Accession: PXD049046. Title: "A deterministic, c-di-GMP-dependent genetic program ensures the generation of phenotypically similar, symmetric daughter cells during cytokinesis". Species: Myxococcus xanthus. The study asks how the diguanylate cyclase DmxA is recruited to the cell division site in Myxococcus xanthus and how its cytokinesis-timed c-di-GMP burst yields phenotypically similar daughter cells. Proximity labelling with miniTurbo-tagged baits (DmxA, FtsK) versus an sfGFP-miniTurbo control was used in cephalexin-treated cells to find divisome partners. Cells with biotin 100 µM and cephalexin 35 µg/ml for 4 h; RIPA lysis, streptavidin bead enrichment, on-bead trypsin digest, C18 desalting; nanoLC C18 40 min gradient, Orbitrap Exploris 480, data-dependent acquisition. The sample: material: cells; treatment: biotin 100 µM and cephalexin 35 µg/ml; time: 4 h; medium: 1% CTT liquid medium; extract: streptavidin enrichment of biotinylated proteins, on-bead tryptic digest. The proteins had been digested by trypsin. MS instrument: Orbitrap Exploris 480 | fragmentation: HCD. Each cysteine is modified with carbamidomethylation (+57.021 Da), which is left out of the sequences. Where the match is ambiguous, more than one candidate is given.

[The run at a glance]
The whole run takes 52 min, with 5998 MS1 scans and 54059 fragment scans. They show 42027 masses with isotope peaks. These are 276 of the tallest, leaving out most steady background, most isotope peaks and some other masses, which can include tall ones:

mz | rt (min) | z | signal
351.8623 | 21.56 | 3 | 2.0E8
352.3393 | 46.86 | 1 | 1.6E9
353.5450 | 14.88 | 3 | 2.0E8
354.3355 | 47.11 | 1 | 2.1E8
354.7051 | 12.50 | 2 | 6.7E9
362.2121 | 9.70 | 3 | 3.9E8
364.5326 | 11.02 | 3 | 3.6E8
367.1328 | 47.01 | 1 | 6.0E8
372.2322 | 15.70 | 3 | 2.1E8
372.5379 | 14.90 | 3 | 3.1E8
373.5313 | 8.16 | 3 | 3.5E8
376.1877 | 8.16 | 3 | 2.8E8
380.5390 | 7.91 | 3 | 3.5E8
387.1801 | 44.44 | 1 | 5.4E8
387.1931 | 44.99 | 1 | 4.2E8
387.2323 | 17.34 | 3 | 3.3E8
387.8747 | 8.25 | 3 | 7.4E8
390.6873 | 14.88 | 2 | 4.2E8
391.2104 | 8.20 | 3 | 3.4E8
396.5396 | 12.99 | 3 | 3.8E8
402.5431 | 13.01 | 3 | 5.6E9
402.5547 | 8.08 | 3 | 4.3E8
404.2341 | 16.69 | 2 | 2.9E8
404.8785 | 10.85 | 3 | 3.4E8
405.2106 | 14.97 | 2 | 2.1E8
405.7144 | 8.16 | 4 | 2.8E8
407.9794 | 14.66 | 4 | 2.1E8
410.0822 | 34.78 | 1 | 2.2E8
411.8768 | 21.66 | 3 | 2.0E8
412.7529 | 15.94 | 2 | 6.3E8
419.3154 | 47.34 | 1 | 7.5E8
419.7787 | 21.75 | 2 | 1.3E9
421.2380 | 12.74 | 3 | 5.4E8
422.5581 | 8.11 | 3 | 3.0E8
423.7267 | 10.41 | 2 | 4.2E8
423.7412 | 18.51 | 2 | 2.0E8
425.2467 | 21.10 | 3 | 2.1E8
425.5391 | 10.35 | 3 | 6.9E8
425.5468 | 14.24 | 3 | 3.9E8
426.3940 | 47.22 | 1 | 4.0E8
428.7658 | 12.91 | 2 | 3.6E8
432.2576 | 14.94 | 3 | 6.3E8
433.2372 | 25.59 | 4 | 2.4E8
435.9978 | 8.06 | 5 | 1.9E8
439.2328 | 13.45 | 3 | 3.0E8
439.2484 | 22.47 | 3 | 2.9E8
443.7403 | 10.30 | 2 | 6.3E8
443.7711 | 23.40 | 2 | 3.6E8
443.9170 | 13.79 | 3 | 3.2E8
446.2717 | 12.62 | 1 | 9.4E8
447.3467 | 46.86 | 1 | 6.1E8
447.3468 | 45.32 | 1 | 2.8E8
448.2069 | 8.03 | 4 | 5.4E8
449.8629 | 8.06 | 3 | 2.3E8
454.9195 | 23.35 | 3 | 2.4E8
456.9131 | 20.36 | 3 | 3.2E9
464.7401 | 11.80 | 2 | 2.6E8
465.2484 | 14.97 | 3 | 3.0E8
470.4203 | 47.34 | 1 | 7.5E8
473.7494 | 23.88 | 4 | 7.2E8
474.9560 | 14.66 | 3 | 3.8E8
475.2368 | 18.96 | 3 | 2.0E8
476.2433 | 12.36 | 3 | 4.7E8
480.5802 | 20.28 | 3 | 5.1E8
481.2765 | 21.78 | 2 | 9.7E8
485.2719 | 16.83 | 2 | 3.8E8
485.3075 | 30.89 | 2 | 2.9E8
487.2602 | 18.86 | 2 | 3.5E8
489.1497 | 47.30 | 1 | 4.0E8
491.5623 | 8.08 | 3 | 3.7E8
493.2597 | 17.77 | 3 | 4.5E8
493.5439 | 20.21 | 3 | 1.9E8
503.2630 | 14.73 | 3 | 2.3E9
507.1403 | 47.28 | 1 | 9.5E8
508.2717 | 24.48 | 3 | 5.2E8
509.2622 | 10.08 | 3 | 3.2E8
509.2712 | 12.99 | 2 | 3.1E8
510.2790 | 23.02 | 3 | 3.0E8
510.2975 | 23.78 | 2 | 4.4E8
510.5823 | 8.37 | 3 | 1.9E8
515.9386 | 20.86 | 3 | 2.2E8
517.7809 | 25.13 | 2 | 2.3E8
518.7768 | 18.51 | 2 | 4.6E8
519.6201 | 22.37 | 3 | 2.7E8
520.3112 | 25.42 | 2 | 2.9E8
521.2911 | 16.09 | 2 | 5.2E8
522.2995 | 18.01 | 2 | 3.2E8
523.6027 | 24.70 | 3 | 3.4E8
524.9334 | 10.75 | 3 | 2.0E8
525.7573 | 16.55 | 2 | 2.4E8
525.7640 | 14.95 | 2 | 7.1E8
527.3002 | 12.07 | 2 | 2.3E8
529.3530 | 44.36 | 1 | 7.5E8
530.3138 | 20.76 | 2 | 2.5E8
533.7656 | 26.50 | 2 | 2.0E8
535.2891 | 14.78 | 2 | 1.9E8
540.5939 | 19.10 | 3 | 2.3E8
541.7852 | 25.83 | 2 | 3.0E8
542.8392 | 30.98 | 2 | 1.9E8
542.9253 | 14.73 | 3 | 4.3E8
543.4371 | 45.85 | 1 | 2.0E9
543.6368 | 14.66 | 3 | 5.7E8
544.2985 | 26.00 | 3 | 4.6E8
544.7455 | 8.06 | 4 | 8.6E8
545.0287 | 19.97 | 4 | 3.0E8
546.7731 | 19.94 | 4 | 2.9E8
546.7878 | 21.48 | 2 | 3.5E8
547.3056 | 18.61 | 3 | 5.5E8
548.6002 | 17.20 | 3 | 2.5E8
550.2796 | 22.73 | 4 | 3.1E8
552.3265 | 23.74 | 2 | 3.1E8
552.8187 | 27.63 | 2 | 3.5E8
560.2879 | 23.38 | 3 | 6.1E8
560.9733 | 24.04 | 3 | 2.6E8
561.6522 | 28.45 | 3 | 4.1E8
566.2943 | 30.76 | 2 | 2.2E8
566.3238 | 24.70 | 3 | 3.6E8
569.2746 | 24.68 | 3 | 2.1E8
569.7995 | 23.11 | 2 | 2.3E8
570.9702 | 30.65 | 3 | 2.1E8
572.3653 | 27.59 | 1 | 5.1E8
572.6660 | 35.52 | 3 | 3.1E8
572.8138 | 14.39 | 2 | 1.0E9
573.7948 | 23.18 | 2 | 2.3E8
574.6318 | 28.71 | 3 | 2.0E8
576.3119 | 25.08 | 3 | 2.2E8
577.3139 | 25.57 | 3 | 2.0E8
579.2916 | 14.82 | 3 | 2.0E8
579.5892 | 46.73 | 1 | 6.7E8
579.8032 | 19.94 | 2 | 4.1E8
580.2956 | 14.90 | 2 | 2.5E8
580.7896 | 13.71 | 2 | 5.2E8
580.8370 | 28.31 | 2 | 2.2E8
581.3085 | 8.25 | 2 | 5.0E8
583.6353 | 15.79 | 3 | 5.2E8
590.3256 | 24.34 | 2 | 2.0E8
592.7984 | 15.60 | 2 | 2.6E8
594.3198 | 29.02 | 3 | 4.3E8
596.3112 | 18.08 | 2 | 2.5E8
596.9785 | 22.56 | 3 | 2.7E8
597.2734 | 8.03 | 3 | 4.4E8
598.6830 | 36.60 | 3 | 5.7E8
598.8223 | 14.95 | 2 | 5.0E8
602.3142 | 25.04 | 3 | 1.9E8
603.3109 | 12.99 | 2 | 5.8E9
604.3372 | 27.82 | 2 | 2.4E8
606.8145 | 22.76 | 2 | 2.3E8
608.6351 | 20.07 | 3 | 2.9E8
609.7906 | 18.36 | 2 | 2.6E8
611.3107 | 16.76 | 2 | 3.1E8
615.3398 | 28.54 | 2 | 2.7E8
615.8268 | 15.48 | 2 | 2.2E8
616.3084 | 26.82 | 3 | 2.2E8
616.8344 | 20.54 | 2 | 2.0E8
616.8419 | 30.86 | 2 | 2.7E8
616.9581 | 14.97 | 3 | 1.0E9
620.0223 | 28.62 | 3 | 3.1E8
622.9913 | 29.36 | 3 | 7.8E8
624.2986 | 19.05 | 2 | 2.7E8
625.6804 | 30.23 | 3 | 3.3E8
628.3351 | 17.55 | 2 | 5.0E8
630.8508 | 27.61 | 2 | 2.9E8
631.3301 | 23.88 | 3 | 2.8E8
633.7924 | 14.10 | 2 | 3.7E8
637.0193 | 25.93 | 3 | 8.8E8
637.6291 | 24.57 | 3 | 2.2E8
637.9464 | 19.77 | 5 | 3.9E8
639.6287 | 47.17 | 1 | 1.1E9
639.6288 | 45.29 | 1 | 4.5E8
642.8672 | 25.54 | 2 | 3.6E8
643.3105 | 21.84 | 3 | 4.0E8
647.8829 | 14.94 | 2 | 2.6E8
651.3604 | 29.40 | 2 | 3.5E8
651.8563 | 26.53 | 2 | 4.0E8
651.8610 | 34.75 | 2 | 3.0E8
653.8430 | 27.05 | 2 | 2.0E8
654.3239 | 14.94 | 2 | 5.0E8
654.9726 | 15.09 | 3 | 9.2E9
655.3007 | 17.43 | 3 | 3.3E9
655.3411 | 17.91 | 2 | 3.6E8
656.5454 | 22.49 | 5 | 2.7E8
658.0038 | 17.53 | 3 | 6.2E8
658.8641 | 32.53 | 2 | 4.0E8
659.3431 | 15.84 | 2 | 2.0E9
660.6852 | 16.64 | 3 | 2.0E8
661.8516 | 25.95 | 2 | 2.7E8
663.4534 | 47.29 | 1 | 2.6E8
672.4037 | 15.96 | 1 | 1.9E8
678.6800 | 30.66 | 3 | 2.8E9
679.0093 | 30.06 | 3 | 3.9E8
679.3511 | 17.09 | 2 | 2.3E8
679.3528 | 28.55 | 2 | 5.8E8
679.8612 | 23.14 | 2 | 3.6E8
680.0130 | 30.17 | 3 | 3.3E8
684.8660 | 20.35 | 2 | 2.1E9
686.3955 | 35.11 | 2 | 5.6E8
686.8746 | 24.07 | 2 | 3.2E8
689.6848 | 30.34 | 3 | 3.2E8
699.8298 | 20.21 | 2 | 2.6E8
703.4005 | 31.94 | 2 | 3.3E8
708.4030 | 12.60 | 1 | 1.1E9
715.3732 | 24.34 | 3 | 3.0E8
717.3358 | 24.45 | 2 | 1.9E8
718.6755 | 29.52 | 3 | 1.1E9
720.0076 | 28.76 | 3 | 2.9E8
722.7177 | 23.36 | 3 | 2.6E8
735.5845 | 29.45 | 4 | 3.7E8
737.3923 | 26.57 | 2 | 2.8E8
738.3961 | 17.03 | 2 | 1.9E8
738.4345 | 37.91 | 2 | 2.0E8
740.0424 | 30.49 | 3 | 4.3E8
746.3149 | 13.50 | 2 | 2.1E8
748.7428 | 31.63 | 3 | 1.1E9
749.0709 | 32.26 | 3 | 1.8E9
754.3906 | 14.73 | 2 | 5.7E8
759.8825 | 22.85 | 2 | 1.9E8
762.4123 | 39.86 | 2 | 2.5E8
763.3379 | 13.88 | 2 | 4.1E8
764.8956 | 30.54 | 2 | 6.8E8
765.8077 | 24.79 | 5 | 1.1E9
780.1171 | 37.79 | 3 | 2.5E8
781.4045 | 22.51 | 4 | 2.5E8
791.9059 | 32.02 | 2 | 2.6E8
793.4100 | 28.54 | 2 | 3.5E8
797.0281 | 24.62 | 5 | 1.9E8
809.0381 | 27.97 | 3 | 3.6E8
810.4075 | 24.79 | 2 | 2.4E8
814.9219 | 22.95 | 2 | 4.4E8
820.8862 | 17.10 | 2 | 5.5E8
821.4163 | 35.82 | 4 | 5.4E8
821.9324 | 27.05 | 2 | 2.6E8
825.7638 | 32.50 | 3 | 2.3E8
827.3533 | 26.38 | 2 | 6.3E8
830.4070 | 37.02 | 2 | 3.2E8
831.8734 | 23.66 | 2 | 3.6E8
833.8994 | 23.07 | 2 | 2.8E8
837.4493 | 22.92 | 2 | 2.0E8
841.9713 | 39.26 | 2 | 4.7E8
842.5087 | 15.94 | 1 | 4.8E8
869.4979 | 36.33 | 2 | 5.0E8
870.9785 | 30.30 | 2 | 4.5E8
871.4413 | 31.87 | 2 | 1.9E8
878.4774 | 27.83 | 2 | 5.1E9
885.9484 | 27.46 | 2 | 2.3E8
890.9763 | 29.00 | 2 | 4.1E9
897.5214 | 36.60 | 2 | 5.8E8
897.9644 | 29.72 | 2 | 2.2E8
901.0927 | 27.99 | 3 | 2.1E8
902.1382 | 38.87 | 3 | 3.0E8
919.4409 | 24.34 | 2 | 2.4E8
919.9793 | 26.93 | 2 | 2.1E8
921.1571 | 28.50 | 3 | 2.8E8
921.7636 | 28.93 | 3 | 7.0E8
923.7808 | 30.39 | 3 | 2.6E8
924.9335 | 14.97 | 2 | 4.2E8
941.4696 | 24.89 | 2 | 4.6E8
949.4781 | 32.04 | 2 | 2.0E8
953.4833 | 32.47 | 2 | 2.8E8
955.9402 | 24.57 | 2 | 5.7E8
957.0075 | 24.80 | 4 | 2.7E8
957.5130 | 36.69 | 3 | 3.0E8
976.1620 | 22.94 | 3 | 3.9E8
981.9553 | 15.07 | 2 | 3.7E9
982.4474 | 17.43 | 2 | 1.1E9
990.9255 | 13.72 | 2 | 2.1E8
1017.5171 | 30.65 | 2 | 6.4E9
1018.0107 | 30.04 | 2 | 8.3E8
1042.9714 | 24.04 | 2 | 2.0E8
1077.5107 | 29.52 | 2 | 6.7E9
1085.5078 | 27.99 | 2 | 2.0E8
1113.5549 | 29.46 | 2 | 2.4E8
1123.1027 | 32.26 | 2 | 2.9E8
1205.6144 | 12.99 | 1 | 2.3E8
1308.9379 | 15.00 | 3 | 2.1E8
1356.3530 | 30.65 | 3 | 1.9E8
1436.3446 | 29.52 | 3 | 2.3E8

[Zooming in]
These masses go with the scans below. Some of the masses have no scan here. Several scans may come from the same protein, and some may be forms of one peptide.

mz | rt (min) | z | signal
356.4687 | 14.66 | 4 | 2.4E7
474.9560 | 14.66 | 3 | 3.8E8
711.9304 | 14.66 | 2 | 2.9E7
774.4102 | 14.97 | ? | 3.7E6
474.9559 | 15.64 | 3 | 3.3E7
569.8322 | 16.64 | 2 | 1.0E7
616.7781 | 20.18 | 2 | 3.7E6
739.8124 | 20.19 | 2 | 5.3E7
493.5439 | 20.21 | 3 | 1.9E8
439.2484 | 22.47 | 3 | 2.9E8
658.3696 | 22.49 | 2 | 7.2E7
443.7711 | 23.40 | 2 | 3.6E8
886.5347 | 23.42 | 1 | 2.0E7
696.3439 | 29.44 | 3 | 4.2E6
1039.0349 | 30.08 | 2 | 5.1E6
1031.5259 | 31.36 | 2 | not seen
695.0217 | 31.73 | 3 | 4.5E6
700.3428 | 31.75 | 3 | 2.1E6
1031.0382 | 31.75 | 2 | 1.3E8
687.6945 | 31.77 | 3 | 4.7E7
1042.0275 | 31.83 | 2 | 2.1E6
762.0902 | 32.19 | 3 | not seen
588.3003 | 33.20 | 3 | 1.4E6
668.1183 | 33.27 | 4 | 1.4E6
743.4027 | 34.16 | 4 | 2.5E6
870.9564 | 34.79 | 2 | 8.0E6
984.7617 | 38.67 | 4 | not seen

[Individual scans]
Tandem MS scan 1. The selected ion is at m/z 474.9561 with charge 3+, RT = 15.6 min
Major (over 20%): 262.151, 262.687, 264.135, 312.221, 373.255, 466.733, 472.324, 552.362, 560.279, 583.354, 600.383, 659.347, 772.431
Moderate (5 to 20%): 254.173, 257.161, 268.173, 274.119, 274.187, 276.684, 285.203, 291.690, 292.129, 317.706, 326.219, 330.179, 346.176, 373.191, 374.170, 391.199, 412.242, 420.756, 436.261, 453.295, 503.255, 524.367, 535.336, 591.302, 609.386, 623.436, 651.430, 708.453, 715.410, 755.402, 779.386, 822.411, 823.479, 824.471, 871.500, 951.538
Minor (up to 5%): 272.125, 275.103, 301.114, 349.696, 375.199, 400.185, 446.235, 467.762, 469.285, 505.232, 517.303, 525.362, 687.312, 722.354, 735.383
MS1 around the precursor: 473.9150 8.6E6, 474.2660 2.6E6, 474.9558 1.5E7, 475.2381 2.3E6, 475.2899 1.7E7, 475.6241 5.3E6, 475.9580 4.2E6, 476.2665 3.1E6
Best match: KRPAVVGDQVVVR 99%
Source protein: Dihydrolipoamide acetyltransferase component of pyruvate dehydrogenase complex (Q9X6X2)
Peak identities: 257.161: y_2-17, 268.173: b_2-17, 272.125: VGD internal, 274.187: y_2, 276.684: b_5^2+, 285.203: b_2, 301.114: GDQ internal, 317.706: b_6-17^2+, 326.219: b_6^2+, 349.696: y_6-17^2+, 373.255: y_3, 400.185: VGDQ internal, 412.242: b_8^2+, 453.295: b_4, 467.762: b_9-17^2+, 469.285: precursor-17^3+, 472.324: y_4, 524.367: a_5, 535.336: b_5-17, 552.362: b_5, 583.354: y_5-17, 600.383: y_5, 623.436: a_6, 651.430: b_6, 708.453: b_7, 715.410: y_6, 755.402: y_7-17, 772.431: y_7, 823.479: b_8, 871.500: y_8, 951.538: b_9

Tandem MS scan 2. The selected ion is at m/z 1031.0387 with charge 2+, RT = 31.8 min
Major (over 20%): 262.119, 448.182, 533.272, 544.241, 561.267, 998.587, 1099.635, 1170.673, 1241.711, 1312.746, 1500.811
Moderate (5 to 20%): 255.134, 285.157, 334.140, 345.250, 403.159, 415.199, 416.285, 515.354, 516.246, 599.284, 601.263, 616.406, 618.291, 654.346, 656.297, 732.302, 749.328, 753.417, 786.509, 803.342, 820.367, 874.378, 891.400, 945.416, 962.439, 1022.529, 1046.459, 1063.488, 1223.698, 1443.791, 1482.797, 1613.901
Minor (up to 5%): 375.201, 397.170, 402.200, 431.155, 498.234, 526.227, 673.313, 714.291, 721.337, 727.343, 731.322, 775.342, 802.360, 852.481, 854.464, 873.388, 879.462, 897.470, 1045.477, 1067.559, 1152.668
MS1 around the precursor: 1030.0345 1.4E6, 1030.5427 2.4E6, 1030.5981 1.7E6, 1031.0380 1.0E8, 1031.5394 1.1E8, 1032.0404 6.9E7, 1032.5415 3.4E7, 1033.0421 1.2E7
Best match: GEFNIGMAAATPDGLTVAVVK 99%
Source protein: Dihydrolipoamide acetyltransferase component of pyruvate dehydrogenase complex (Q9X6X2)
Peak identities: 262.119: FN internal, 285.157: NIG internal, 334.140: b_3, 345.250: y_3, 375.201: FNI internal, 416.285: y_4, 431.155: b_4-17, 448.182: b_4, 515.354: y_5, 533.272: a_5, 544.241: b_5-17, 561.267: b_5, 601.263: b_6-17, 616.406: y_6, 618.291: b_6, 721.337: a_7, 731.322: b_7-18, 732.302: b_7-17, 749.328: b_7, 786.509: y_8, 802.360: b_8-18, 803.342: b_8-17, 820.367: b_8, 873.388: b_9-18, 874.378: b_9-17, 891.400: b_9, 945.416: b_10-17, 962.439: b_10, 998.587: y_10, 1022.529: precursor-17^2+, 1045.477: b_11-18, 1046.459: b_11-17, 1063.488: b_11, 1099.635: y_11, 1152.668: y_12-18, 1170.673: y_12, 1223.698: y_13-18, 1241.711: y_13, 1312.746: y_14, 1443.791: y_15, 1482.797: y_16-18, 1500.811: y_16, 1613.901: y_17

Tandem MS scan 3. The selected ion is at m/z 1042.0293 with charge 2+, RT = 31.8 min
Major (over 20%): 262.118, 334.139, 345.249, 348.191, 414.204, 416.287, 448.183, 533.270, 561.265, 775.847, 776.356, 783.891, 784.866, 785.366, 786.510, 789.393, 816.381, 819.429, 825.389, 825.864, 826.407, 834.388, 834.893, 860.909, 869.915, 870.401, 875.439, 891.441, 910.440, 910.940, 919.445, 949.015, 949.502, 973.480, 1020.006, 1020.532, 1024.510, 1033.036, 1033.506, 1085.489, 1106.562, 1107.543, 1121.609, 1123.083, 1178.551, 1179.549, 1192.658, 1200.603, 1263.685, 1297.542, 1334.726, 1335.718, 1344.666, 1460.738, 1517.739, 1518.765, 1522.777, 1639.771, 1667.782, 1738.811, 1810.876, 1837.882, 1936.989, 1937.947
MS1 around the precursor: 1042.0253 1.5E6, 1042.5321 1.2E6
Compared with scan 2, this peptide measures about 21.98 Da heavier. Shared peaks include that scan's b_3, b_4, b_5, y_3, y_4 and y_8. Shifted by that mass: scan 2's y_11 to 1121.609, y_12 to 1192.658, y_13 to 1263.685, y_14 to 1334.726, y_16 to 1522.777.
Best match: GEFNIGMAAATPDGLTVAVVK with a sodium ion in place of a proton (+21.982 Da); the site is not settled 90%
Source protein: Dihydrolipoamide acetyltransferase component of pyruvate dehydrogenase complex (Q9X6X2)
Peak identities: 334.139: b_3, 345.249: y_3, 416.287: y_4, 448.183: b_4, 533.270: a_5, 561.265: b_5, 786.510: y_8, 1033.036: precursor-18^2+, 1033.506: precursor-17^2+, 1121.609: y_11, 1192.658: y_12, 1263.685: y_13, 1297.542: b_13, 1334.726: y_14, 1335.718: y_14 13C, 1522.777: y_16, 1639.771: a_17, 1667.782: b_17, 1738.811: b_18, 1837.882: b_19

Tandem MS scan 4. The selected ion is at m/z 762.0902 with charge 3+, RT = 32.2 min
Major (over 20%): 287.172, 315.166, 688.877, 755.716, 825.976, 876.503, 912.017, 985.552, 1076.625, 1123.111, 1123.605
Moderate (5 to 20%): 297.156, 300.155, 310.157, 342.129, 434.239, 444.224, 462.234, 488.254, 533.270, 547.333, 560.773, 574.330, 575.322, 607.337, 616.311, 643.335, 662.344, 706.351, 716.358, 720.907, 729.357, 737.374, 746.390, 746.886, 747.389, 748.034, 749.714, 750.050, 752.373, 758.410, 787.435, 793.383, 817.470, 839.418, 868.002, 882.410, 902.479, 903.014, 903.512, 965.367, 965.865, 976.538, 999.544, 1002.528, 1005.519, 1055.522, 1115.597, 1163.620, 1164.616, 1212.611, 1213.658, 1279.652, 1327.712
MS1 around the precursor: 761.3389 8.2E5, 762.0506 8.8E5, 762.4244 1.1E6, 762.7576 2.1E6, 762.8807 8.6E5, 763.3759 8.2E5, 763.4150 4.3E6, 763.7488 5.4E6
Best match: SGGLFATPIINHPEVGILGVHR 90%
Source protein: Dihydrolipoamide acetyltransferase component of pyruvate dehydrogenase complex (Q9X6X2)
Peak identities: 287.172: a_4, 297.156: b_4-18, 315.166: b_4, 434.239: a_5, 444.224: b_5-18, 462.234: b_5, 533.270: b_6, 607.337: y_11^2+, 616.311: b_7-18, 720.907: y_13^2+, 817.470: y_15-17^2+, 825.976: y_15^2+, 876.503: y_16^2+, 903.014: y_17-18^2+, 903.512: y_17-17^2+, 912.017: y_17^2+, 976.538: y_18-18^2+, 985.552: y_18^2+, 1076.625: y_10, 1327.712: y_12

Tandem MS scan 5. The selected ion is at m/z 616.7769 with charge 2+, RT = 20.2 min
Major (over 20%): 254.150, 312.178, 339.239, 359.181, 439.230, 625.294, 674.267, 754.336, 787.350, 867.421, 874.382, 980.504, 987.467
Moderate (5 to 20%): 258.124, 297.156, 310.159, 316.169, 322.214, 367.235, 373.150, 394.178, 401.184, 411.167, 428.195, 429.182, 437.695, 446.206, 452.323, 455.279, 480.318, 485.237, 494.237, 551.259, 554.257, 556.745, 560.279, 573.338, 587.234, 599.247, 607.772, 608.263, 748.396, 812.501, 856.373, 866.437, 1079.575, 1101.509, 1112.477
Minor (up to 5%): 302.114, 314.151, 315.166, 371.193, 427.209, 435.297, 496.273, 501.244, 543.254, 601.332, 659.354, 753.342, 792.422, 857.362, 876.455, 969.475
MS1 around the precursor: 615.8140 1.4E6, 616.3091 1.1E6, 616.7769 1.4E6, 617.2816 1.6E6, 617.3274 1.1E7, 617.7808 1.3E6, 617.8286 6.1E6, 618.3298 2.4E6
Best match: MNLSLSCDHR 99%
Source protein: Dihydrolipoamide acetyltransferase component of pyruvate dehydrogenase complex (Q9X6X2)
Peak identities: 297.156: NLS-18 internal, 312.178: y_2, 315.166: NLS internal, 394.178: y_6^2+, 427.209: y_3, 428.195: b_4-18, 429.182: b_4-17, 437.695: y_7^2+, 446.206: b_4, 485.237: y_8-18^2+, 494.237: y_8^2+, 551.259: y_9^2+, 587.234: y_4, 607.772: precursor-18^2+, 608.263: precursor-17^2+, 674.267: y_5, 787.350: y_6, 856.373: y_7-18, 857.362: y_7-17, 874.382: y_7, 987.467: y_8, 1101.509: y_9

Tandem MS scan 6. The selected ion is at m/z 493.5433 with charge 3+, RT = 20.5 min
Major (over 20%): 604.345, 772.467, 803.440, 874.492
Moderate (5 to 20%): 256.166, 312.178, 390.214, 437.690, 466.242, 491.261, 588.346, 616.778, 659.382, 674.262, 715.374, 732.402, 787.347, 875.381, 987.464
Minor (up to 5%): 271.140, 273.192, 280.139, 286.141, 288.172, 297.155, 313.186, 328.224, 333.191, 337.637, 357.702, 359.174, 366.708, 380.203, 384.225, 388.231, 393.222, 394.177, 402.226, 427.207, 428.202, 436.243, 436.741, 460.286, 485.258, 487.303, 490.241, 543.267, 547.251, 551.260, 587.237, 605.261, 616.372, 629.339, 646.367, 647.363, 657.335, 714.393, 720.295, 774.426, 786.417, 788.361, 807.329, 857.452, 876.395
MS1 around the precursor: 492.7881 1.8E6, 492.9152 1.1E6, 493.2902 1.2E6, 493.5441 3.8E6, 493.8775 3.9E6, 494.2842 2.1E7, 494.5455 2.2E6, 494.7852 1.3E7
Relative to scan 5, the neutral mass is about 246.07 Da heavier. Recurring here: that scan's y_3, y_4, y_5, y_6, y_6^2+, y_7^2+, y_8 and y_9^2+.
Best match: DMMNLSLSCDHR 99%
Source protein: Dihydrolipoamide acetyltransferase component of pyruvate dehydrogenase complex (Q9X6X2)
Peak identities: 312.178: y_2, 337.637: y_5^2+, 394.177: y_6^2+, 427.207: y_3, 437.690: y_7^2+, 551.260: y_9^2+, 587.237: y_4, 616.778: y_10^2+, 674.262: y_5, 787.347: y_6, 875.381: b_8-17, 987.464: y_8
Likely interfering peptide: LAAQLTGWK (2+, m/z 494.28): 256.166: b_3, 333.191: y_2, 384.225: b_4, 390.214: y_3, 491.261: y_4, 604.345: y_5, 732.402: y_6, 803.440: y_7

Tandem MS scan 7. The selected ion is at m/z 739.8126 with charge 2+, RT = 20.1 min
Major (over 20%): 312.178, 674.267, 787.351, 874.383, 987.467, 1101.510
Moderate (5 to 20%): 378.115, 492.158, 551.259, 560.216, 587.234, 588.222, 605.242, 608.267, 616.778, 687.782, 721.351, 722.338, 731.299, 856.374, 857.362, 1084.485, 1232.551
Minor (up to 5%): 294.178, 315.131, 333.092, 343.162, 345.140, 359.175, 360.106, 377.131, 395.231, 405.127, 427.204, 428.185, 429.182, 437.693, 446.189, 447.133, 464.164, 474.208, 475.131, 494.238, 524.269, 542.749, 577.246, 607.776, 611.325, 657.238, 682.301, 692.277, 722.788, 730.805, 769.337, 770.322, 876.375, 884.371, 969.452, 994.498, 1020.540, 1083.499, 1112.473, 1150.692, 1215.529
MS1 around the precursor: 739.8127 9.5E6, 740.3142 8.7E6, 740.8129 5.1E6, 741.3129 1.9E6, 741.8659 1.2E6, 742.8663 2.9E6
Same neutral mass as scan 6, in a different charge state and at about the same time. Recurring here: that scan's y_3, y_4, y_5, y_6, y_7^2+, y_8, y_9^2+ and y_10^2+.
Best match: DMMNLSLSCDHR 99%
Source protein: Dihydrolipoamide acetyltransferase component of pyruvate dehydrogenase complex (Q9X6X2)
Peak identities: 312.178: y_2, 359.175: MNL internal, 360.106: b_3-18, 377.131: MMN internal, 378.115: b_3, 427.204: y_3, 429.182: y_7-17^2+, 437.693: y_7^2+, 464.164: a_4, 475.131: b_4-17, 492.158: b_4, 494.238: y_8^2+, 542.749: y_9-17^2+, 551.259: y_9^2+, 577.246: a_5, 587.234: y_4, 605.242: b_5, 607.776: y_10-18^2+, 608.267: y_10-17^2+, 616.778: y_10^2+, 657.238: y_5-17, 674.267: y_5, 682.301: y_11^2+, 692.277: b_6, 730.805: precursor-18^2+, 731.299: precursor-17^2+, 769.337: y_6-18, 770.322: y_6-17, 787.351: y_6, 856.374: y_7-18, 857.362: y_7-17, 874.383: y_7, 969.452: y_8-18, 987.467: y_8, 1083.499: y_9-18, 1084.485: y_9-17, 1101.510: y_9, 1215.529: y_10-17, 1232.551: y_10

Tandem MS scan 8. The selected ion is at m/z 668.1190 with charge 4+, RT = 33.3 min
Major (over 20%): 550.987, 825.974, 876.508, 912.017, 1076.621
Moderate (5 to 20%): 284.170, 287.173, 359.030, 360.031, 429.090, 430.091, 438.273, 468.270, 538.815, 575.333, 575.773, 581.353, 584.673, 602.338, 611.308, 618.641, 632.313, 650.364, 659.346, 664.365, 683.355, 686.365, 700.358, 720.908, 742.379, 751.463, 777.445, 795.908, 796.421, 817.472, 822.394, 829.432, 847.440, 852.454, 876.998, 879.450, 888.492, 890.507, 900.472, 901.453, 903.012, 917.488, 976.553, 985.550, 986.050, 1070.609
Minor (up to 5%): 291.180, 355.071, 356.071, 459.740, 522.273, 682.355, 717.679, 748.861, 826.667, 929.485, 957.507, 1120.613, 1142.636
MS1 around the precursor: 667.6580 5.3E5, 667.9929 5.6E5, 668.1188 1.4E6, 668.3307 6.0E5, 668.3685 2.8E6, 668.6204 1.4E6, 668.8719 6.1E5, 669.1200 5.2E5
Against scan 4, the neutral mass is about 385.20 Da heavier. Shared peaks include that scan's y_10, y_13^2+, y_15^2+, y_16^2+, y_17^2+ and y_18^2+. Moved by the same mass: that scan's b_4 to 700.358 (b_8 here), b_5 to 847.440 (b_9 here).
Best match: SLGQSGGLFATPIINHPEVGILGVHR 99%
Source protein: Dihydrolipoamide acetyltransferase component of pyruvate dehydrogenase complex (Q9X6X2)
Peak identities: 291.180: y_5^2+, 438.273: PIIN internal, 468.270: y_4, 538.815: y_10^2+, 550.987: y_15^3+, 575.333: PIINH internal, 581.353: y_5, 584.673: y_16^3+, 664.365: y_12^2+, 682.355: b_8-18, 700.358: b_8, 720.908: y_13^2+, 751.463: y_7, 777.445: y_14^2+, 817.472: y_15-17^2+, 825.974: y_15^2+, 829.432: b_9-18, 847.440: b_9, 876.508: y_16^2+, 900.472: b_10-18, 901.453: b_10-17, 903.012: y_17-18^2+, 912.017: y_17^2+, 976.553: y_18-18^2+, 985.550: y_18^2+, 986.050: y_18^2+ 13C, 1070.609: y_20^2+, 1076.621: y_10, 1142.636: y_22^2+

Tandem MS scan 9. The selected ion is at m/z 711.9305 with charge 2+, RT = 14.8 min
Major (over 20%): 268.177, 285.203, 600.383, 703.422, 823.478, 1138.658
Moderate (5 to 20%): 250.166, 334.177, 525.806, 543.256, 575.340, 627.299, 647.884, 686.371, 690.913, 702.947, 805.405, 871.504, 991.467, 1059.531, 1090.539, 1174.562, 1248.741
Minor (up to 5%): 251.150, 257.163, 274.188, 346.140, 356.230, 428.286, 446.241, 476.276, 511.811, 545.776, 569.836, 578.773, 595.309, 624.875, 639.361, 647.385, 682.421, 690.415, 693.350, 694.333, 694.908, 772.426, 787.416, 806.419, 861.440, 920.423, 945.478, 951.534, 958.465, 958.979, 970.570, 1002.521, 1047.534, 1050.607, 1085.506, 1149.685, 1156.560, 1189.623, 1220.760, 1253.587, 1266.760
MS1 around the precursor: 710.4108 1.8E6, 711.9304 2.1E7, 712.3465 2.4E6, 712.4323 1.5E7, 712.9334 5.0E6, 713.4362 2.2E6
Same neutral mass as scan 1, at another charge. Shared peaks include scan 1's b_2, b_8, b_9, y_2, y_5, y_7 and y_8.
Best match: KRPAVVGDQVVVR 99%
Source protein: Dihydrolipoamide acetyltransferase component of pyruvate dehydrogenase complex (Q9X6X2)
Peak identities: 257.163: y_2-17, 268.177: b_2-17, 274.188: y_2, 285.203: b_2, 356.230: y_3-17, 476.276: b_9^2+, 525.806: b_10^2+, 569.836: y_11^2+, 575.340: b_11^2+, 600.383: y_5, 624.875: b_12^2+, 647.884: y_12^2+, 703.422: precursor-17^2+, 772.426: y_7, 823.478: b_8, 871.504: y_8, 951.534: b_9, 970.570: y_9, 1050.607: b_10, 1138.658: y_11, 1149.685: b_11, 1248.741: b_12
Likely interfering peptide: AYVVADPCIKCK (2+, m/z 712.36): 334.177: b_3, 805.405: y_6, 991.467: y_8, 1090.539: y_9

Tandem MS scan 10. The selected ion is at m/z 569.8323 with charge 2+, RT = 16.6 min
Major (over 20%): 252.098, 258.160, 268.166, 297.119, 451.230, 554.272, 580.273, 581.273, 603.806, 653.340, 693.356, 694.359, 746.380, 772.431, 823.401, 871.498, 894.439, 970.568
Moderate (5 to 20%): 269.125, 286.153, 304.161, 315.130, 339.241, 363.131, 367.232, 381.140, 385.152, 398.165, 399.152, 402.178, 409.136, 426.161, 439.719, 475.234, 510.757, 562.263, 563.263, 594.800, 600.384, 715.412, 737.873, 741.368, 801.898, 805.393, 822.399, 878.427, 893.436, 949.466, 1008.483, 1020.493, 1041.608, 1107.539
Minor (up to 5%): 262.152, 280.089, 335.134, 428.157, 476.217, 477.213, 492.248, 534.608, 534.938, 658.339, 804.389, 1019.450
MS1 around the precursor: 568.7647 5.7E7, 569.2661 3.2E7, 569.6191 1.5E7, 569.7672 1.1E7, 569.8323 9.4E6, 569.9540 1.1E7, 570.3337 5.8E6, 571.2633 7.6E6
Against scan 9, the neutral mass is about 284.20 Da lighter. Shared peaks include scan 9's y_5, y_7, y_8 and y_9.
Best match: PAVVGDQVVVR 99%
Source protein: Dihydrolipoamide acetyltransferase component of pyruvate dehydrogenase complex (Q9X6X2)
Peak identities: 268.166: b_3, 339.241: a_4, 367.232: b_4, 600.384: y_5, 715.412: y_6, 772.431: y_7, 871.498: y_8, 970.568: y_9, 1041.608: y_10

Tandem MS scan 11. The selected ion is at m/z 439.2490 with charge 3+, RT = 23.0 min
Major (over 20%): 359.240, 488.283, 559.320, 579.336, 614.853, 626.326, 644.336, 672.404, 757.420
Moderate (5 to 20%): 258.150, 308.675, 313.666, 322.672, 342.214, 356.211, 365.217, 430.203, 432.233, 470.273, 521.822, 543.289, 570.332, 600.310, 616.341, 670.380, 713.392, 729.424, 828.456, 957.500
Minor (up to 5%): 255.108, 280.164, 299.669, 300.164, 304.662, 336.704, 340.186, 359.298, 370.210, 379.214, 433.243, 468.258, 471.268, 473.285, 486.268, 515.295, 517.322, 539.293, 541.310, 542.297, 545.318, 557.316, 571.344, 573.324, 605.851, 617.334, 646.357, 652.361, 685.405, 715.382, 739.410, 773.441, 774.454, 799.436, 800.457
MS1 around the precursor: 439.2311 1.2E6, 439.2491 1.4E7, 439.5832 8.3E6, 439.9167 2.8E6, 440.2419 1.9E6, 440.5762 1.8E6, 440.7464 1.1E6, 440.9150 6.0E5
Best match: SADRLTLAELAR 99%
Source protein: Dihydrolipoamide acetyltransferase component of pyruvate dehydrogenase complex (Q9X6X2)
Peak identities: 280.164: y_5^2+, 313.666: b_6-18^2+, 322.672: b_6^2+, 336.704: y_6^2+, 342.214: y_3-17, 359.240: y_3, 370.210: b_7-18^2+, 379.214: b_7^2+, 430.203: b_4, 433.243: precursor-18^3+, 470.273: y_4-18, 486.268: DRLT internal, 488.283: y_4, 515.295: a_5, 521.822: y_9^2+, 541.310: y_5-18, 542.297: y_5-17, 543.289: b_5, 559.320: y_5, 570.332: y_10-18^2+, 579.336: y_10^2+, 605.851: y_11-18^2+, 614.853: y_11^2+, 616.341: a_6, 626.326: b_6-18, 644.336: b_6, 672.404: y_6, 729.424: a_7, 739.410: b_7-18, 757.420: b_7, 800.457: a_8, 828.456: b_8, 957.500: b_9

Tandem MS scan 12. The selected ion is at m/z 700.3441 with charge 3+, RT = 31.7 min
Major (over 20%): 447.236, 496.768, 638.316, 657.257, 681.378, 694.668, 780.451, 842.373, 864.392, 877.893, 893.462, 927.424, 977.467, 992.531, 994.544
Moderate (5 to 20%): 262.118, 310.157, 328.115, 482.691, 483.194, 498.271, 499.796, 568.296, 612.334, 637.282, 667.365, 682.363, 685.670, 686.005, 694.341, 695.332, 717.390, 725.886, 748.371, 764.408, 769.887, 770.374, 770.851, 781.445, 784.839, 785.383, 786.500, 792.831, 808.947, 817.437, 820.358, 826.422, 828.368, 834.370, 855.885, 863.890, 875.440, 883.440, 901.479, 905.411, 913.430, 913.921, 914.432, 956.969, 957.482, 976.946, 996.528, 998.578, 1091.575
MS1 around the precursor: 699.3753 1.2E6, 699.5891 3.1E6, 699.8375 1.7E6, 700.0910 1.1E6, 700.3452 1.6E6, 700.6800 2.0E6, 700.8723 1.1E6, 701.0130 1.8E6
Best match: unassigned

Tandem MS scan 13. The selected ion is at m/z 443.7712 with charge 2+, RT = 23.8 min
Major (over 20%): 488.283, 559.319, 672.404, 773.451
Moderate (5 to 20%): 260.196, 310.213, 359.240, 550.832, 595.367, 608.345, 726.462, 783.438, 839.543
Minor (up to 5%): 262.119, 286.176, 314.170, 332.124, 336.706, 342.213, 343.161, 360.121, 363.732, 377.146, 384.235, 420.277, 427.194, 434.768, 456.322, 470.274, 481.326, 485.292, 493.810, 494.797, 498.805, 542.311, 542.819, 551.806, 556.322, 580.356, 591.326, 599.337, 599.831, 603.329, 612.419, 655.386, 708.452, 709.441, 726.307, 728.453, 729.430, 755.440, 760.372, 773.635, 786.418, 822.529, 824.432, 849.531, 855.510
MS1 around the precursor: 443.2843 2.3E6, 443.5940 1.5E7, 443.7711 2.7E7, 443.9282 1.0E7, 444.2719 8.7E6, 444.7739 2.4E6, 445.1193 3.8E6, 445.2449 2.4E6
Against scan 11, the neutral mass is about 429.20 Da lighter. Recurring here: scan 11's y_3, y_4, y_5, y_6 and y_6^2+.
Best match: LTLAELAR 99%
Source protein: Dihydrolipoamide acetyltransferase component of pyruvate dehydrogenase complex (Q9X6X2)
Peak identities: 286.176: TLA internal, 310.213: b_3-18, 314.170: LAE internal, 336.706: y_6^2+, 342.213: y_3-17, 359.240: y_3, 434.768: precursor-18^2+, 470.274: y_4-18, 488.283: y_4, 559.319: y_5, 672.404: y_6, 755.440: y_7-18, 773.451: y_7

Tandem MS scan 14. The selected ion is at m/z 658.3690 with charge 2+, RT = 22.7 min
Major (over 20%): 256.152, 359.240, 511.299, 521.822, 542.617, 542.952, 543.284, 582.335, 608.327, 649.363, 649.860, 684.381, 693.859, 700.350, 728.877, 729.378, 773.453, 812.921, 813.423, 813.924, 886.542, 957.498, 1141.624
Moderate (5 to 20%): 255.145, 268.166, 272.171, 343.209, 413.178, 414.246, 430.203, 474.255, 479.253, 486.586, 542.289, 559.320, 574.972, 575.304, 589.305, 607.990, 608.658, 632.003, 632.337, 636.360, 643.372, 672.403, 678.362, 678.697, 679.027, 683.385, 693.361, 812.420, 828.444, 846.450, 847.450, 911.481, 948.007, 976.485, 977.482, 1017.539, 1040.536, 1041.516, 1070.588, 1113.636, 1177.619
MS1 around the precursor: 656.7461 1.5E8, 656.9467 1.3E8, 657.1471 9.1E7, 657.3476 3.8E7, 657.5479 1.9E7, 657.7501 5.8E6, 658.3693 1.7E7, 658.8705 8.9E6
Same neutral mass as scan 11, at another charge and at about the same time. The peaks in common include that scan's b_4, b_5, b_9, y_3, y_5, y_6 and y_9^2+.
Best match: SADRLTLAELAR 99%
Source protein: Dihydrolipoamide acetyltransferase component of pyruvate dehydrogenase complex (Q9X6X2)
Peak identities: 359.240: y_3, 413.178: b_4-17, 430.203: b_4, 479.253: b_9^2+, 521.822: y_9^2+, 542.289: y_5-17, 543.284: b_5, 559.320: y_5, 649.363: precursor-18^2+, 649.860: precursor-17^2+, 672.403: y_6, 773.453: y_7, 886.542: y_8, 957.498: b_9, 1070.588: b_10, 1141.624: b_11

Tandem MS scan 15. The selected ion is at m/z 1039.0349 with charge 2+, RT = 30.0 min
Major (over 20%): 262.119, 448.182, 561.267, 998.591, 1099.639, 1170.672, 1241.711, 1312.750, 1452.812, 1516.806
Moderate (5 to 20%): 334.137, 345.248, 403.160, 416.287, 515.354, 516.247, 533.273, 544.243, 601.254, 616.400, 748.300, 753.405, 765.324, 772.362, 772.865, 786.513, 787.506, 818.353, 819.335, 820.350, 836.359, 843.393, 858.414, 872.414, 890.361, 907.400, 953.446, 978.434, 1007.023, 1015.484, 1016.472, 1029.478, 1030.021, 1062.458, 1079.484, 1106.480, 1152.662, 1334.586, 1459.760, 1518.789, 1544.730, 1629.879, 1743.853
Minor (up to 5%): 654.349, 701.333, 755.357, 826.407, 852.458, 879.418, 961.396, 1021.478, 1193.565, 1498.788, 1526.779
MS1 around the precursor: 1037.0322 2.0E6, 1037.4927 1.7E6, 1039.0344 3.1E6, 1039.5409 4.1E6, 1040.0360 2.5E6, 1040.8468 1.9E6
Compared with scan 2, the neutral mass is about 15.99 Da heavier. The peaks in common include scan 2's y_5, y_6, y_8, y_10, y_11, y_12, y_13 and y_14. Moved by the same mass: scan 2's b_7 to 765.324, b_8 to 836.359, b_9 to 907.400, b_10 to 978.434, b_11 to 1079.484.
Best match: GEFNIGM[Oxidation]AAATPDGLTVAVVK 99%
Source protein: Dihydrolipoamide acetyltransferase component of pyruvate dehydrogenase complex (Q9X6X2)
Peak identities: 262.119: FN internal, 334.137: b_3, 345.248: y_3, 416.287: y_4, 448.182: b_4, 515.354: y_5, 533.273: a_5, 544.243: b_5-17, 561.267: b_5, 601.254: b_6-17, 616.400: y_6, 748.300: b_7-17, 765.324: b_7, 772.362: b_8-64, 786.513: y_8, 818.353: b_8-18, 819.335: b_8-17, 836.359: b_8, 890.361: b_9-17, 907.400: b_9, 961.396: b_10-17, 978.434: b_10, 998.591: y_10, 1015.484: b_11-64, 1030.021: precursor-18^2+, 1062.458: b_11-17, 1079.484: b_11, 1099.639: y_11, 1152.662: y_12-18, 1170.672: y_12, 1241.711: y_13, 1312.750: y_14, 1452.812: y_16-64, 1498.788: y_16-18, 1516.806: y_16, 1629.879: y_17

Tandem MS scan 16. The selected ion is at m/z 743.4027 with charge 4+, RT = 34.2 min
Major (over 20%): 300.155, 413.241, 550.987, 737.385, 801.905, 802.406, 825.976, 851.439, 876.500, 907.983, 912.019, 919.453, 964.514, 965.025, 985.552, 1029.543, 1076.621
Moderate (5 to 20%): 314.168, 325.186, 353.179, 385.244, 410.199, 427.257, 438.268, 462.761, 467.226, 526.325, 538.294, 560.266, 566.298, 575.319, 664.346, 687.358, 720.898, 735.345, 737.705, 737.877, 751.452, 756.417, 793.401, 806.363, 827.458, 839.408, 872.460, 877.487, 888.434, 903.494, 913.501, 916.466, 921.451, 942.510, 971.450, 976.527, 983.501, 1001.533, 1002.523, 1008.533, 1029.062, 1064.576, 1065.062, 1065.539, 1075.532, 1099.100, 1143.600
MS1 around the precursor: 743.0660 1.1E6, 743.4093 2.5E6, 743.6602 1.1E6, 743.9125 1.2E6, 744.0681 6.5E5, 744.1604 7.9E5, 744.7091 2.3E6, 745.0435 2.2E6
Compared with scan 8, this peptide measures about 301.13 Da heavier. Shared peaks include that scan's y_7, y_10, y_13^2+, y_15^2+, y_15^3+, y_16^2+, y_17^2+ and y_18^2+.
Best match: TISSLGQSGGLFATPIINHPEVGILGVHR 90%
Source protein: Dihydrolipoamide acetyltransferase component of pyruvate dehydrogenase complex (Q9X6X2)
Peak identities: 438.268: PIIN internal, 550.987: y_15^3+, 687.358: b_7, 720.898: y_13^2+, 751.452: y_7, 825.976: y_15^2+, 876.500: y_16^2+, 888.434: b_10, 903.494: y_17-17^2+, 912.019: y_17^2+, 983.501: b_11-18, 985.552: y_18^2+, 1001.533: b_11, 1076.621: y_10, 1099.100: y_21^2+

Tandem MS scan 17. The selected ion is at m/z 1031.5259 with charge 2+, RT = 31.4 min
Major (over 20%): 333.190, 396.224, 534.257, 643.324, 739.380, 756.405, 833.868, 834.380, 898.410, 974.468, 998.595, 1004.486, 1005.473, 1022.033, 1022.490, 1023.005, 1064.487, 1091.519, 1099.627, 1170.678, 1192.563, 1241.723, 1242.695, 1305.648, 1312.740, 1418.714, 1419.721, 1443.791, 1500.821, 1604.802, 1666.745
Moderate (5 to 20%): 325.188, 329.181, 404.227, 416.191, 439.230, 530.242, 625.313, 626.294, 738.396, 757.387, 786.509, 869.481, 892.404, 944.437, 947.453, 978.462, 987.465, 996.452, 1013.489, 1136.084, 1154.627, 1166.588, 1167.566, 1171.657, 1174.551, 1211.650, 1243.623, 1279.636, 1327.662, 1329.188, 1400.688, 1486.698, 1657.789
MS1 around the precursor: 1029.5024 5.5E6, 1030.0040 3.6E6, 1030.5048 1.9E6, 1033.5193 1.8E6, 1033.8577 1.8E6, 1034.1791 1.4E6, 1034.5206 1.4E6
Compared with scan 2, this peptide measures about 0.97 Da heavier. Recurring here: scan 2's y_8, y_10, y_11, y_12, y_13, y_14, y_15 and y_16. Shifted by that mass: scan 2's b_11 to 1064.487.
Best match: GEFN[Deamidated]IGMAAATPDGLTVAVVK 85%; or other 15%
Source protein: Dihydrolipoamide acetyltransferase component of pyruvate dehydrogenase complex (Q9X6X2)
Peak identities: 786.509: y_8, 892.404: b_9, 998.595: y_10, 1023.005: precursor-17^2+, 1064.487: b_11, 1099.627: y_11, 1170.678: y_12, 1241.723: y_13, 1312.740: y_14, 1443.791: y_15, 1500.821: y_16

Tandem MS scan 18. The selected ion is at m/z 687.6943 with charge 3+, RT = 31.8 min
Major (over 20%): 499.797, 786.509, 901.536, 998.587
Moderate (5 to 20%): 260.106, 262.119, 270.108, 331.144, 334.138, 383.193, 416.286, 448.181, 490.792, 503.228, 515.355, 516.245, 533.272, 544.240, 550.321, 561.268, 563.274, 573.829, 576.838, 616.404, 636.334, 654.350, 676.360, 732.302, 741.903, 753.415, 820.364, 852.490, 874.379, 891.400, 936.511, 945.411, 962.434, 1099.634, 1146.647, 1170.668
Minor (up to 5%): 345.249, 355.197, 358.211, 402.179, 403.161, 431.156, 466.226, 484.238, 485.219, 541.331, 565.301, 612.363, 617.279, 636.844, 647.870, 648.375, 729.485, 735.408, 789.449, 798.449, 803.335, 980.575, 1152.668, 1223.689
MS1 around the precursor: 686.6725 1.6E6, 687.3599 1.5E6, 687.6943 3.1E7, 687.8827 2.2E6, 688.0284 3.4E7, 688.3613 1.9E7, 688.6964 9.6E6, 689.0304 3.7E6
The same neutral mass as scan 2, in a different charge state and at about the same time. Recurring here: scan 2's y_3, y_4, y_5, y_6, y_8, y_10, y_11 and y_12.
Best match: GEFNIGMAAATPDGLTVAVVK 99%
Source protein: Dihydrolipoamide acetyltransferase component of pyruvate dehydrogenase complex (Q9X6X2)
Peak identities: 260.106: GMA internal, 262.119: FN internal, 270.108: PDG internal, 331.144: GMAA internal, 334.138: b_3, 345.249: y_3, 383.193: PDGL internal, 416.286: y_4, 431.156: b_4-17, 448.181: b_4, 484.238: PDGLT internal, 490.792: y_10-18^2+, 499.797: y_10^2+, 515.355: y_5, 533.272: a_5, 544.240: b_5-17, 550.321: y_11^2+, 561.268: b_5, 576.838: y_12-18^2+, 616.404: y_6, 647.870: y_14-18^2+, 648.375: y_14-18^2+ 13C, 729.485: y_7, 732.302: b_7-17, 741.903: y_16-18^2+, 786.509: y_8, 798.449: y_17-18^2+, 803.335: b_8-17, 820.364: b_8, 874.379: b_9-17, 891.400: b_9, 901.536: y_9, 945.411: b_10-17, 962.434: b_10, 980.575: y_10-18, 998.587: y_10, 1099.634: y_11, 1152.668: y_12-18, 1170.668: y_12, 1223.689: y_13-18

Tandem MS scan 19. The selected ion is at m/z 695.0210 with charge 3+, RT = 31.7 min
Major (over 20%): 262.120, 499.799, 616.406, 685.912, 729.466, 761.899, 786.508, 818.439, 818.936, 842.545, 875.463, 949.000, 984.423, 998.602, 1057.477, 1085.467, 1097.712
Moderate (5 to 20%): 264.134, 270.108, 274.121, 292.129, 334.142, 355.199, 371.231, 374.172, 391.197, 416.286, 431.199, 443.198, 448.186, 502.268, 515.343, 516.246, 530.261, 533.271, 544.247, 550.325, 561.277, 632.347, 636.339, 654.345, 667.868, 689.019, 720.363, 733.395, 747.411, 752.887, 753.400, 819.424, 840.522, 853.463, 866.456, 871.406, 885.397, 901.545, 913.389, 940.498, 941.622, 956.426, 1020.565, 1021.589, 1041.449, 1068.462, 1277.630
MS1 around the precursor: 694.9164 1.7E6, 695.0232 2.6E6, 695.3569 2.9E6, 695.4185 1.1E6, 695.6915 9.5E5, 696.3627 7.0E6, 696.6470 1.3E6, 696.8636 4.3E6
Same neutral mass and time as scan 3, whose b_3, b_4, b_5, y_4 and y_8 recur. So this is probably the same peptide, although on its own this scan gives no match.
Best match: none found

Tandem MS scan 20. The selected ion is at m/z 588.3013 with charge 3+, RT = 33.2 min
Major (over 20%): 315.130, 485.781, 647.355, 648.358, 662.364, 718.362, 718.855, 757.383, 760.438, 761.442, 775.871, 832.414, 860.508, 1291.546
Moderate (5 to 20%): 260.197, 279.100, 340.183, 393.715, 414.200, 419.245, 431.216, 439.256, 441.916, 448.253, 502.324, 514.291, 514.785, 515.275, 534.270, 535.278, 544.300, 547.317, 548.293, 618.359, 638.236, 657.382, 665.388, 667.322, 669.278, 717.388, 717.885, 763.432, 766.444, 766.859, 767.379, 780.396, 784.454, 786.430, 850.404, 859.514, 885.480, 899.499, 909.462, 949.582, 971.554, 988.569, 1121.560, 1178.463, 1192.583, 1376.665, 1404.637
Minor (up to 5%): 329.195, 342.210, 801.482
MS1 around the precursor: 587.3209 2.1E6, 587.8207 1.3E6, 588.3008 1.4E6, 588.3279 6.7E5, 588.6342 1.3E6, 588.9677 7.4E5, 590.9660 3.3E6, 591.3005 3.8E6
Best match: VIDGSVAADFTYEIIK plus a sodium ion in place of a proton (+21.982 Da), site not determined 90%
Source protein: Dihydrolipoamide acetyltransferase component of pyruvate dehydrogenase complex (Q9X6X2)
Peak identities: 260.197: y_2, 448.253: y_7-18^2+, 502.324: y_4, 648.358: y_5-17, 665.388: y_5, 718.362: y_13^2+, 766.444: y_6, 766.859: y_14-18^2+, 775.871: y_14^2+, 832.414: y_15^2+, 850.404: b_9, 1121.560: y_9, 1192.583: y_10

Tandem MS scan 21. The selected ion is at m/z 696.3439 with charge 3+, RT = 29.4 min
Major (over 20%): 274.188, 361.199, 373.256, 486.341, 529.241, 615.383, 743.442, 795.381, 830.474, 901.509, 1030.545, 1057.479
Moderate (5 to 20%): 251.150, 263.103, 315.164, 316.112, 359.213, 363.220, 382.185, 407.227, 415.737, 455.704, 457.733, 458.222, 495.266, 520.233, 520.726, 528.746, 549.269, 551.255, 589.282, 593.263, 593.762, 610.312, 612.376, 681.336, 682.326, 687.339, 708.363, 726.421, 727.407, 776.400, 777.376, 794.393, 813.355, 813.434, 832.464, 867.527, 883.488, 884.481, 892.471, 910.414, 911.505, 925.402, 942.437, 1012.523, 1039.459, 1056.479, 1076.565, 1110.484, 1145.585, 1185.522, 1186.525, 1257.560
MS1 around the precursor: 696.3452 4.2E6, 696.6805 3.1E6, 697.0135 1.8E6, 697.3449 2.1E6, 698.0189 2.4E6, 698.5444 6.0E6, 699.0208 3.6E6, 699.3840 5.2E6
Best match: FPHLN[Deamidated]ANFDEASQELVVR 85%; or FPHLNAN[Deamidated]FDEASQELVVR 10%
Same sequence; the site is what is uncertain.
Source protein: Dihydrolipoamide acetyltransferase component of pyruvate dehydrogenase complex (Q9X6X2)
Peak identities (first sequence): 251.150: HL internal, 263.103: FD internal, 274.188: y_2, 316.112: DEA internal, 363.220: y_6-18^2+, 373.256: y_3, 382.185: b_3, 407.227: y_7-17^2+, 415.737: y_7^2+, 458.222: SQEL internal, 486.341: y_4, 495.266: b_4, 520.233: b_9-18^2+, 520.726: b_9-17^2+, 529.241: b_9^2+, 593.263: b_5-17, 593.762: b_10^2+, 615.383: y_5, 681.336: b_6, 726.421: y_6-17, 743.442: y_6, 777.376: b_7-18, 795.381: b_7, 813.434: y_7-17, 830.474: y_7, 883.488: y_8-18, 884.481: y_8-17, 901.509: y_8, 942.437: b_8, 1030.545: y_9, 1039.459: b_9-18, 1057.479: b_9, 1145.585: y_10, 1186.525: b_10, 1257.560: b_11

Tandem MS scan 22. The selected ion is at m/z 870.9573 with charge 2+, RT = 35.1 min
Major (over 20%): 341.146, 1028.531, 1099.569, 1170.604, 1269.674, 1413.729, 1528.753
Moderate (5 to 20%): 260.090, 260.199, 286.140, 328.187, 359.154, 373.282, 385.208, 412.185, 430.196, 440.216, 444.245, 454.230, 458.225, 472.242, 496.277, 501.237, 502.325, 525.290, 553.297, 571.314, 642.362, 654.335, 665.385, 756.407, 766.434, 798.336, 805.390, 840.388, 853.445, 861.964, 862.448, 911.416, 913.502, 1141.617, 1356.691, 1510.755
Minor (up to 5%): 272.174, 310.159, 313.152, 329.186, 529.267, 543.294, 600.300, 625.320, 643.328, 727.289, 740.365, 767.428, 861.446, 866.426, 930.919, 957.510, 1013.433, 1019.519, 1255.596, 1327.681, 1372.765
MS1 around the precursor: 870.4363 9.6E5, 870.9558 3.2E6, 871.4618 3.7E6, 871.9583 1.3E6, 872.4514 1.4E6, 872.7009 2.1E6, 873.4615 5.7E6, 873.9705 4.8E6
Compared with scan 20, the neutral mass is about 21.98 Da lighter. Recurring here: that scan's y_2, y_4, y_5 and y_6. Moved by the same mass: that scan's y_9 to 1099.569, y_10 to 1170.604.
Best match: VIDGSVAADFTYEIIK 99%
Source protein: Dihydrolipoamide acetyltransferase component of pyruvate dehydrogenase complex (Q9X6X2)
Peak identities: 260.090: DGS internal, 260.199: y_2, 286.140: IDG internal, 328.187: b_3, 359.154: DGSV internal, 373.282: y_3, 385.208: b_4, 412.185: FTY internal, 444.245: a_5, 454.230: b_5-18, 472.242: b_5, 502.325: y_4, 553.297: b_6-18, 571.314: b_6, 665.385: y_5, 766.434: y_6, 862.448: precursor-17^2+, 913.502: y_7, 1028.531: y_8, 1099.569: y_9, 1170.604: y_10, 1269.674: y_11, 1413.729: y_13, 1510.755: y_14-18, 1528.753: y_14

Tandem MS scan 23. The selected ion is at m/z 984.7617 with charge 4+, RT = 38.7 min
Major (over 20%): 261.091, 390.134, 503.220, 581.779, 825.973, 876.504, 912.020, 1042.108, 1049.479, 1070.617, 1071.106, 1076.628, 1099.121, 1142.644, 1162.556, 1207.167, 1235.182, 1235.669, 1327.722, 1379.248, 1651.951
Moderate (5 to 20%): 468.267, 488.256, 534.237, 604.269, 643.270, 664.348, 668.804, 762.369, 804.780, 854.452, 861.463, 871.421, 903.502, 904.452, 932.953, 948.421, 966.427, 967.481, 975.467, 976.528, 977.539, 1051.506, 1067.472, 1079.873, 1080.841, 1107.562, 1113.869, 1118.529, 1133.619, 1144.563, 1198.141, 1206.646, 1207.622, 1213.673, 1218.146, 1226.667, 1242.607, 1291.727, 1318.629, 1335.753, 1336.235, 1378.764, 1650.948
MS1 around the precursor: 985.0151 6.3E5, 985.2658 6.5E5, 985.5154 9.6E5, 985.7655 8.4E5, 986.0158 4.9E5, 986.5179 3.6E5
Compared with scan 16, this peptide measures about 965.44 Da heavier. Recurring here: that scan's y_10, y_15^2+, y_16^2+, y_17^2+ and y_21^2+.
Best match: MEELTGGTFTISSLGQSGGLFATPIINHPEVGILGVHR 99%
Source protein: Dihydrolipoamide acetyltransferase component of pyruvate dehydrogenase complex (Q9X6X2)
Peak identities: 261.091: b_2, 390.134: b_3, 468.267: y_4, 503.220: b_4, 604.269: b_5, 643.270: b_6-18, 804.780: y_23^3+, 825.973: y_15^2+, 861.463: y_25^3+, 876.504: y_16^2+, 903.502: y_17-17^2+, 912.020: y_17^2+, 948.421: b_9-18, 966.427: b_9, 976.528: y_18-18^2+, 1042.108: y_19^2+, 1049.479: b_10-18, 1067.472: b_10, 1070.617: y_20^2+, 1076.628: y_10, 1099.121: y_21^2+, 1133.619: y_22-18^2+, 1142.644: y_22^2+, 1162.556: b_11-18, 1198.141: y_23-17^2+, 1206.646: y_23^2+, 1213.673: y_11, 1226.667: y_24-17^2+, 1235.182: y_24^2+, 1291.727: y_25^2+, 1327.722: y_12, 1378.764: y_27^2+, 1650.948: y_15, 1651.951: y_15 13C

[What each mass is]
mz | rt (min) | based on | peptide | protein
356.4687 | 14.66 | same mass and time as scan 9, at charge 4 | KRPAVVGDQVVVR | Dihydrolipoamide acetyltransferase component of pyruvate dehydrogenase complex (Q9X6X2)
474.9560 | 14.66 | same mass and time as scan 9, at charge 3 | KRPAVVGDQVVVR | Dihydrolipoamide acetyltransferase component of pyruvate dehydrogenase complex (Q9X6X2)
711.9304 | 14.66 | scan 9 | KRPAVVGDQVVVR | Dihydrolipoamide acetyltransferase component of pyruvate dehydrogenase complex (Q9X6X2)
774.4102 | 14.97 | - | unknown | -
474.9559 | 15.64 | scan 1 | KRPAVVGDQVVVR | Dihydrolipoamide acetyltransferase component of pyruvate dehydrogenase complex (Q9X6X2)
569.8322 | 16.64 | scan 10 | PAVVGDQVVVR | Dihydrolipoamide acetyltransferase component of pyruvate dehydrogenase complex (Q9X6X2)
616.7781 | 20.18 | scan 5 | MNLSLSCDHR | Dihydrolipoamide acetyltransferase component of pyruvate dehydrogenase complex (Q9X6X2)
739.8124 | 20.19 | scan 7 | DMMNLSLSCDHR | Dihydrolipoamide acetyltransferase component of pyruvate dehydrogenase complex (Q9X6X2)
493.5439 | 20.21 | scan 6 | DMMNLSLSCDHR | Dihydrolipoamide acetyltransferase component of pyruvate dehydrogenase complex (Q9X6X2)
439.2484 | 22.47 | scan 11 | SADRLTLAELAR | Dihydrolipoamide acetyltransferase component of pyruvate dehydrogenase complex (Q9X6X2)
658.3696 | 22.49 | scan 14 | SADRLTLAELAR | Dihydrolipoamide acetyltransferase component of pyruvate dehydrogenase complex (Q9X6X2)
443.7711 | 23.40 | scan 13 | LTLAELAR | Dihydrolipoamide acetyltransferase component of pyruvate dehydrogenase complex (Q9X6X2)
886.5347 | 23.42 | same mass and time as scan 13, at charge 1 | LTLAELAR | Dihydrolipoamide acetyltransferase component of pyruvate dehydrogenase complex (Q9X6X2)
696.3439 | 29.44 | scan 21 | FPHLN[Deamidated]ANFDEASQELVVR (site uncertain) | Dihydrolipoamide acetyltransferase component of pyruvate dehydrogenase complex (Q9X6X2)
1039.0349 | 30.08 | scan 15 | GEFNIGM[Oxidation]AAATPDGLTVAVVK | Dihydrolipoamide acetyltransferase component of pyruvate dehydrogenase complex (Q9X6X2)
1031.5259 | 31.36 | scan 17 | GEFN[Deamidated]IGMAAATPDGLTVAVVK | Dihydrolipoamide acetyltransferase component of pyruvate dehydrogenase complex (Q9X6X2)
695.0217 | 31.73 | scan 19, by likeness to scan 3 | GEFNIGMAAATPDGLTVAVVK and a sodium ion in place of a proton (+21.982 Da), position not fixed by the fragments | Dihydrolipoamide acetyltransferase component of pyruvate dehydrogenase complex (Q9X6X2)
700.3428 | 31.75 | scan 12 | unknown | -
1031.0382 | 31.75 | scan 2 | GEFNIGMAAATPDGLTVAVVK | Dihydrolipoamide acetyltransferase component of pyruvate dehydrogenase complex (Q9X6X2)
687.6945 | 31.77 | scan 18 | GEFNIGMAAATPDGLTVAVVK | Dihydrolipoamide acetyltransferase component of pyruvate dehydrogenase complex (Q9X6X2)
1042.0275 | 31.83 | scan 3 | GEFNIGMAAATPDGLTVAVVK and a sodium ion in place of a proton (+21.982 Da), position not fixed by the fragments | Dihydrolipoamide acetyltransferase component of pyruvate dehydrogenase complex (Q9X6X2)
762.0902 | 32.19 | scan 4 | SGGLFATPIINHPEVGILGVHR | Dihydrolipoamide acetyltransferase component of pyruvate dehydrogenase complex (Q9X6X2)
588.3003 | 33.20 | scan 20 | VIDGSVAADFTYEIIK with a sodium ion in place of a proton (+21.982 Da) (unlocalised) | Dihydrolipoamide acetyltransferase component of pyruvate dehydrogenase complex (Q9X6X2)
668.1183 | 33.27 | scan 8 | SLGQSGGLFATPIINHPEVGILGVHR | Dihydrolipoamide acetyltransferase component of pyruvate dehydrogenase complex (Q9X6X2)
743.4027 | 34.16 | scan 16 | TISSLGQSGGLFATPIINHPEVGILGVHR | Dihydrolipoamide acetyltransferase component of pyruvate dehydrogenase complex (Q9X6X2)
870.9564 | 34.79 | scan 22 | VIDGSVAADFTYEIIK | Dihydrolipoamide acetyltransferase component of pyruvate dehydrogenase complex (Q9X6X2)
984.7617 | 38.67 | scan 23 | MEELTGGTFTISSLGQSGGLFATPIINHPEVGILGVHR | Dihydrolipoamide acetyltransferase component of pyruvate dehydrogenase complex (Q9X6X2)

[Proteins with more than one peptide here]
- Scans 1, 2, 3, 4, 5, 6, 7, 8, 9, 10, 11, 13, 14, 15, 16, 17, 18, 20, 21, 22 and 23: 13 peptides of Dihydrolipoamide acetyltransferase component of pyruvate dehydrogenase complex (Q9X6X2). These scans cover residues 257-307, 323-360 and 363-403 of its 416 residues.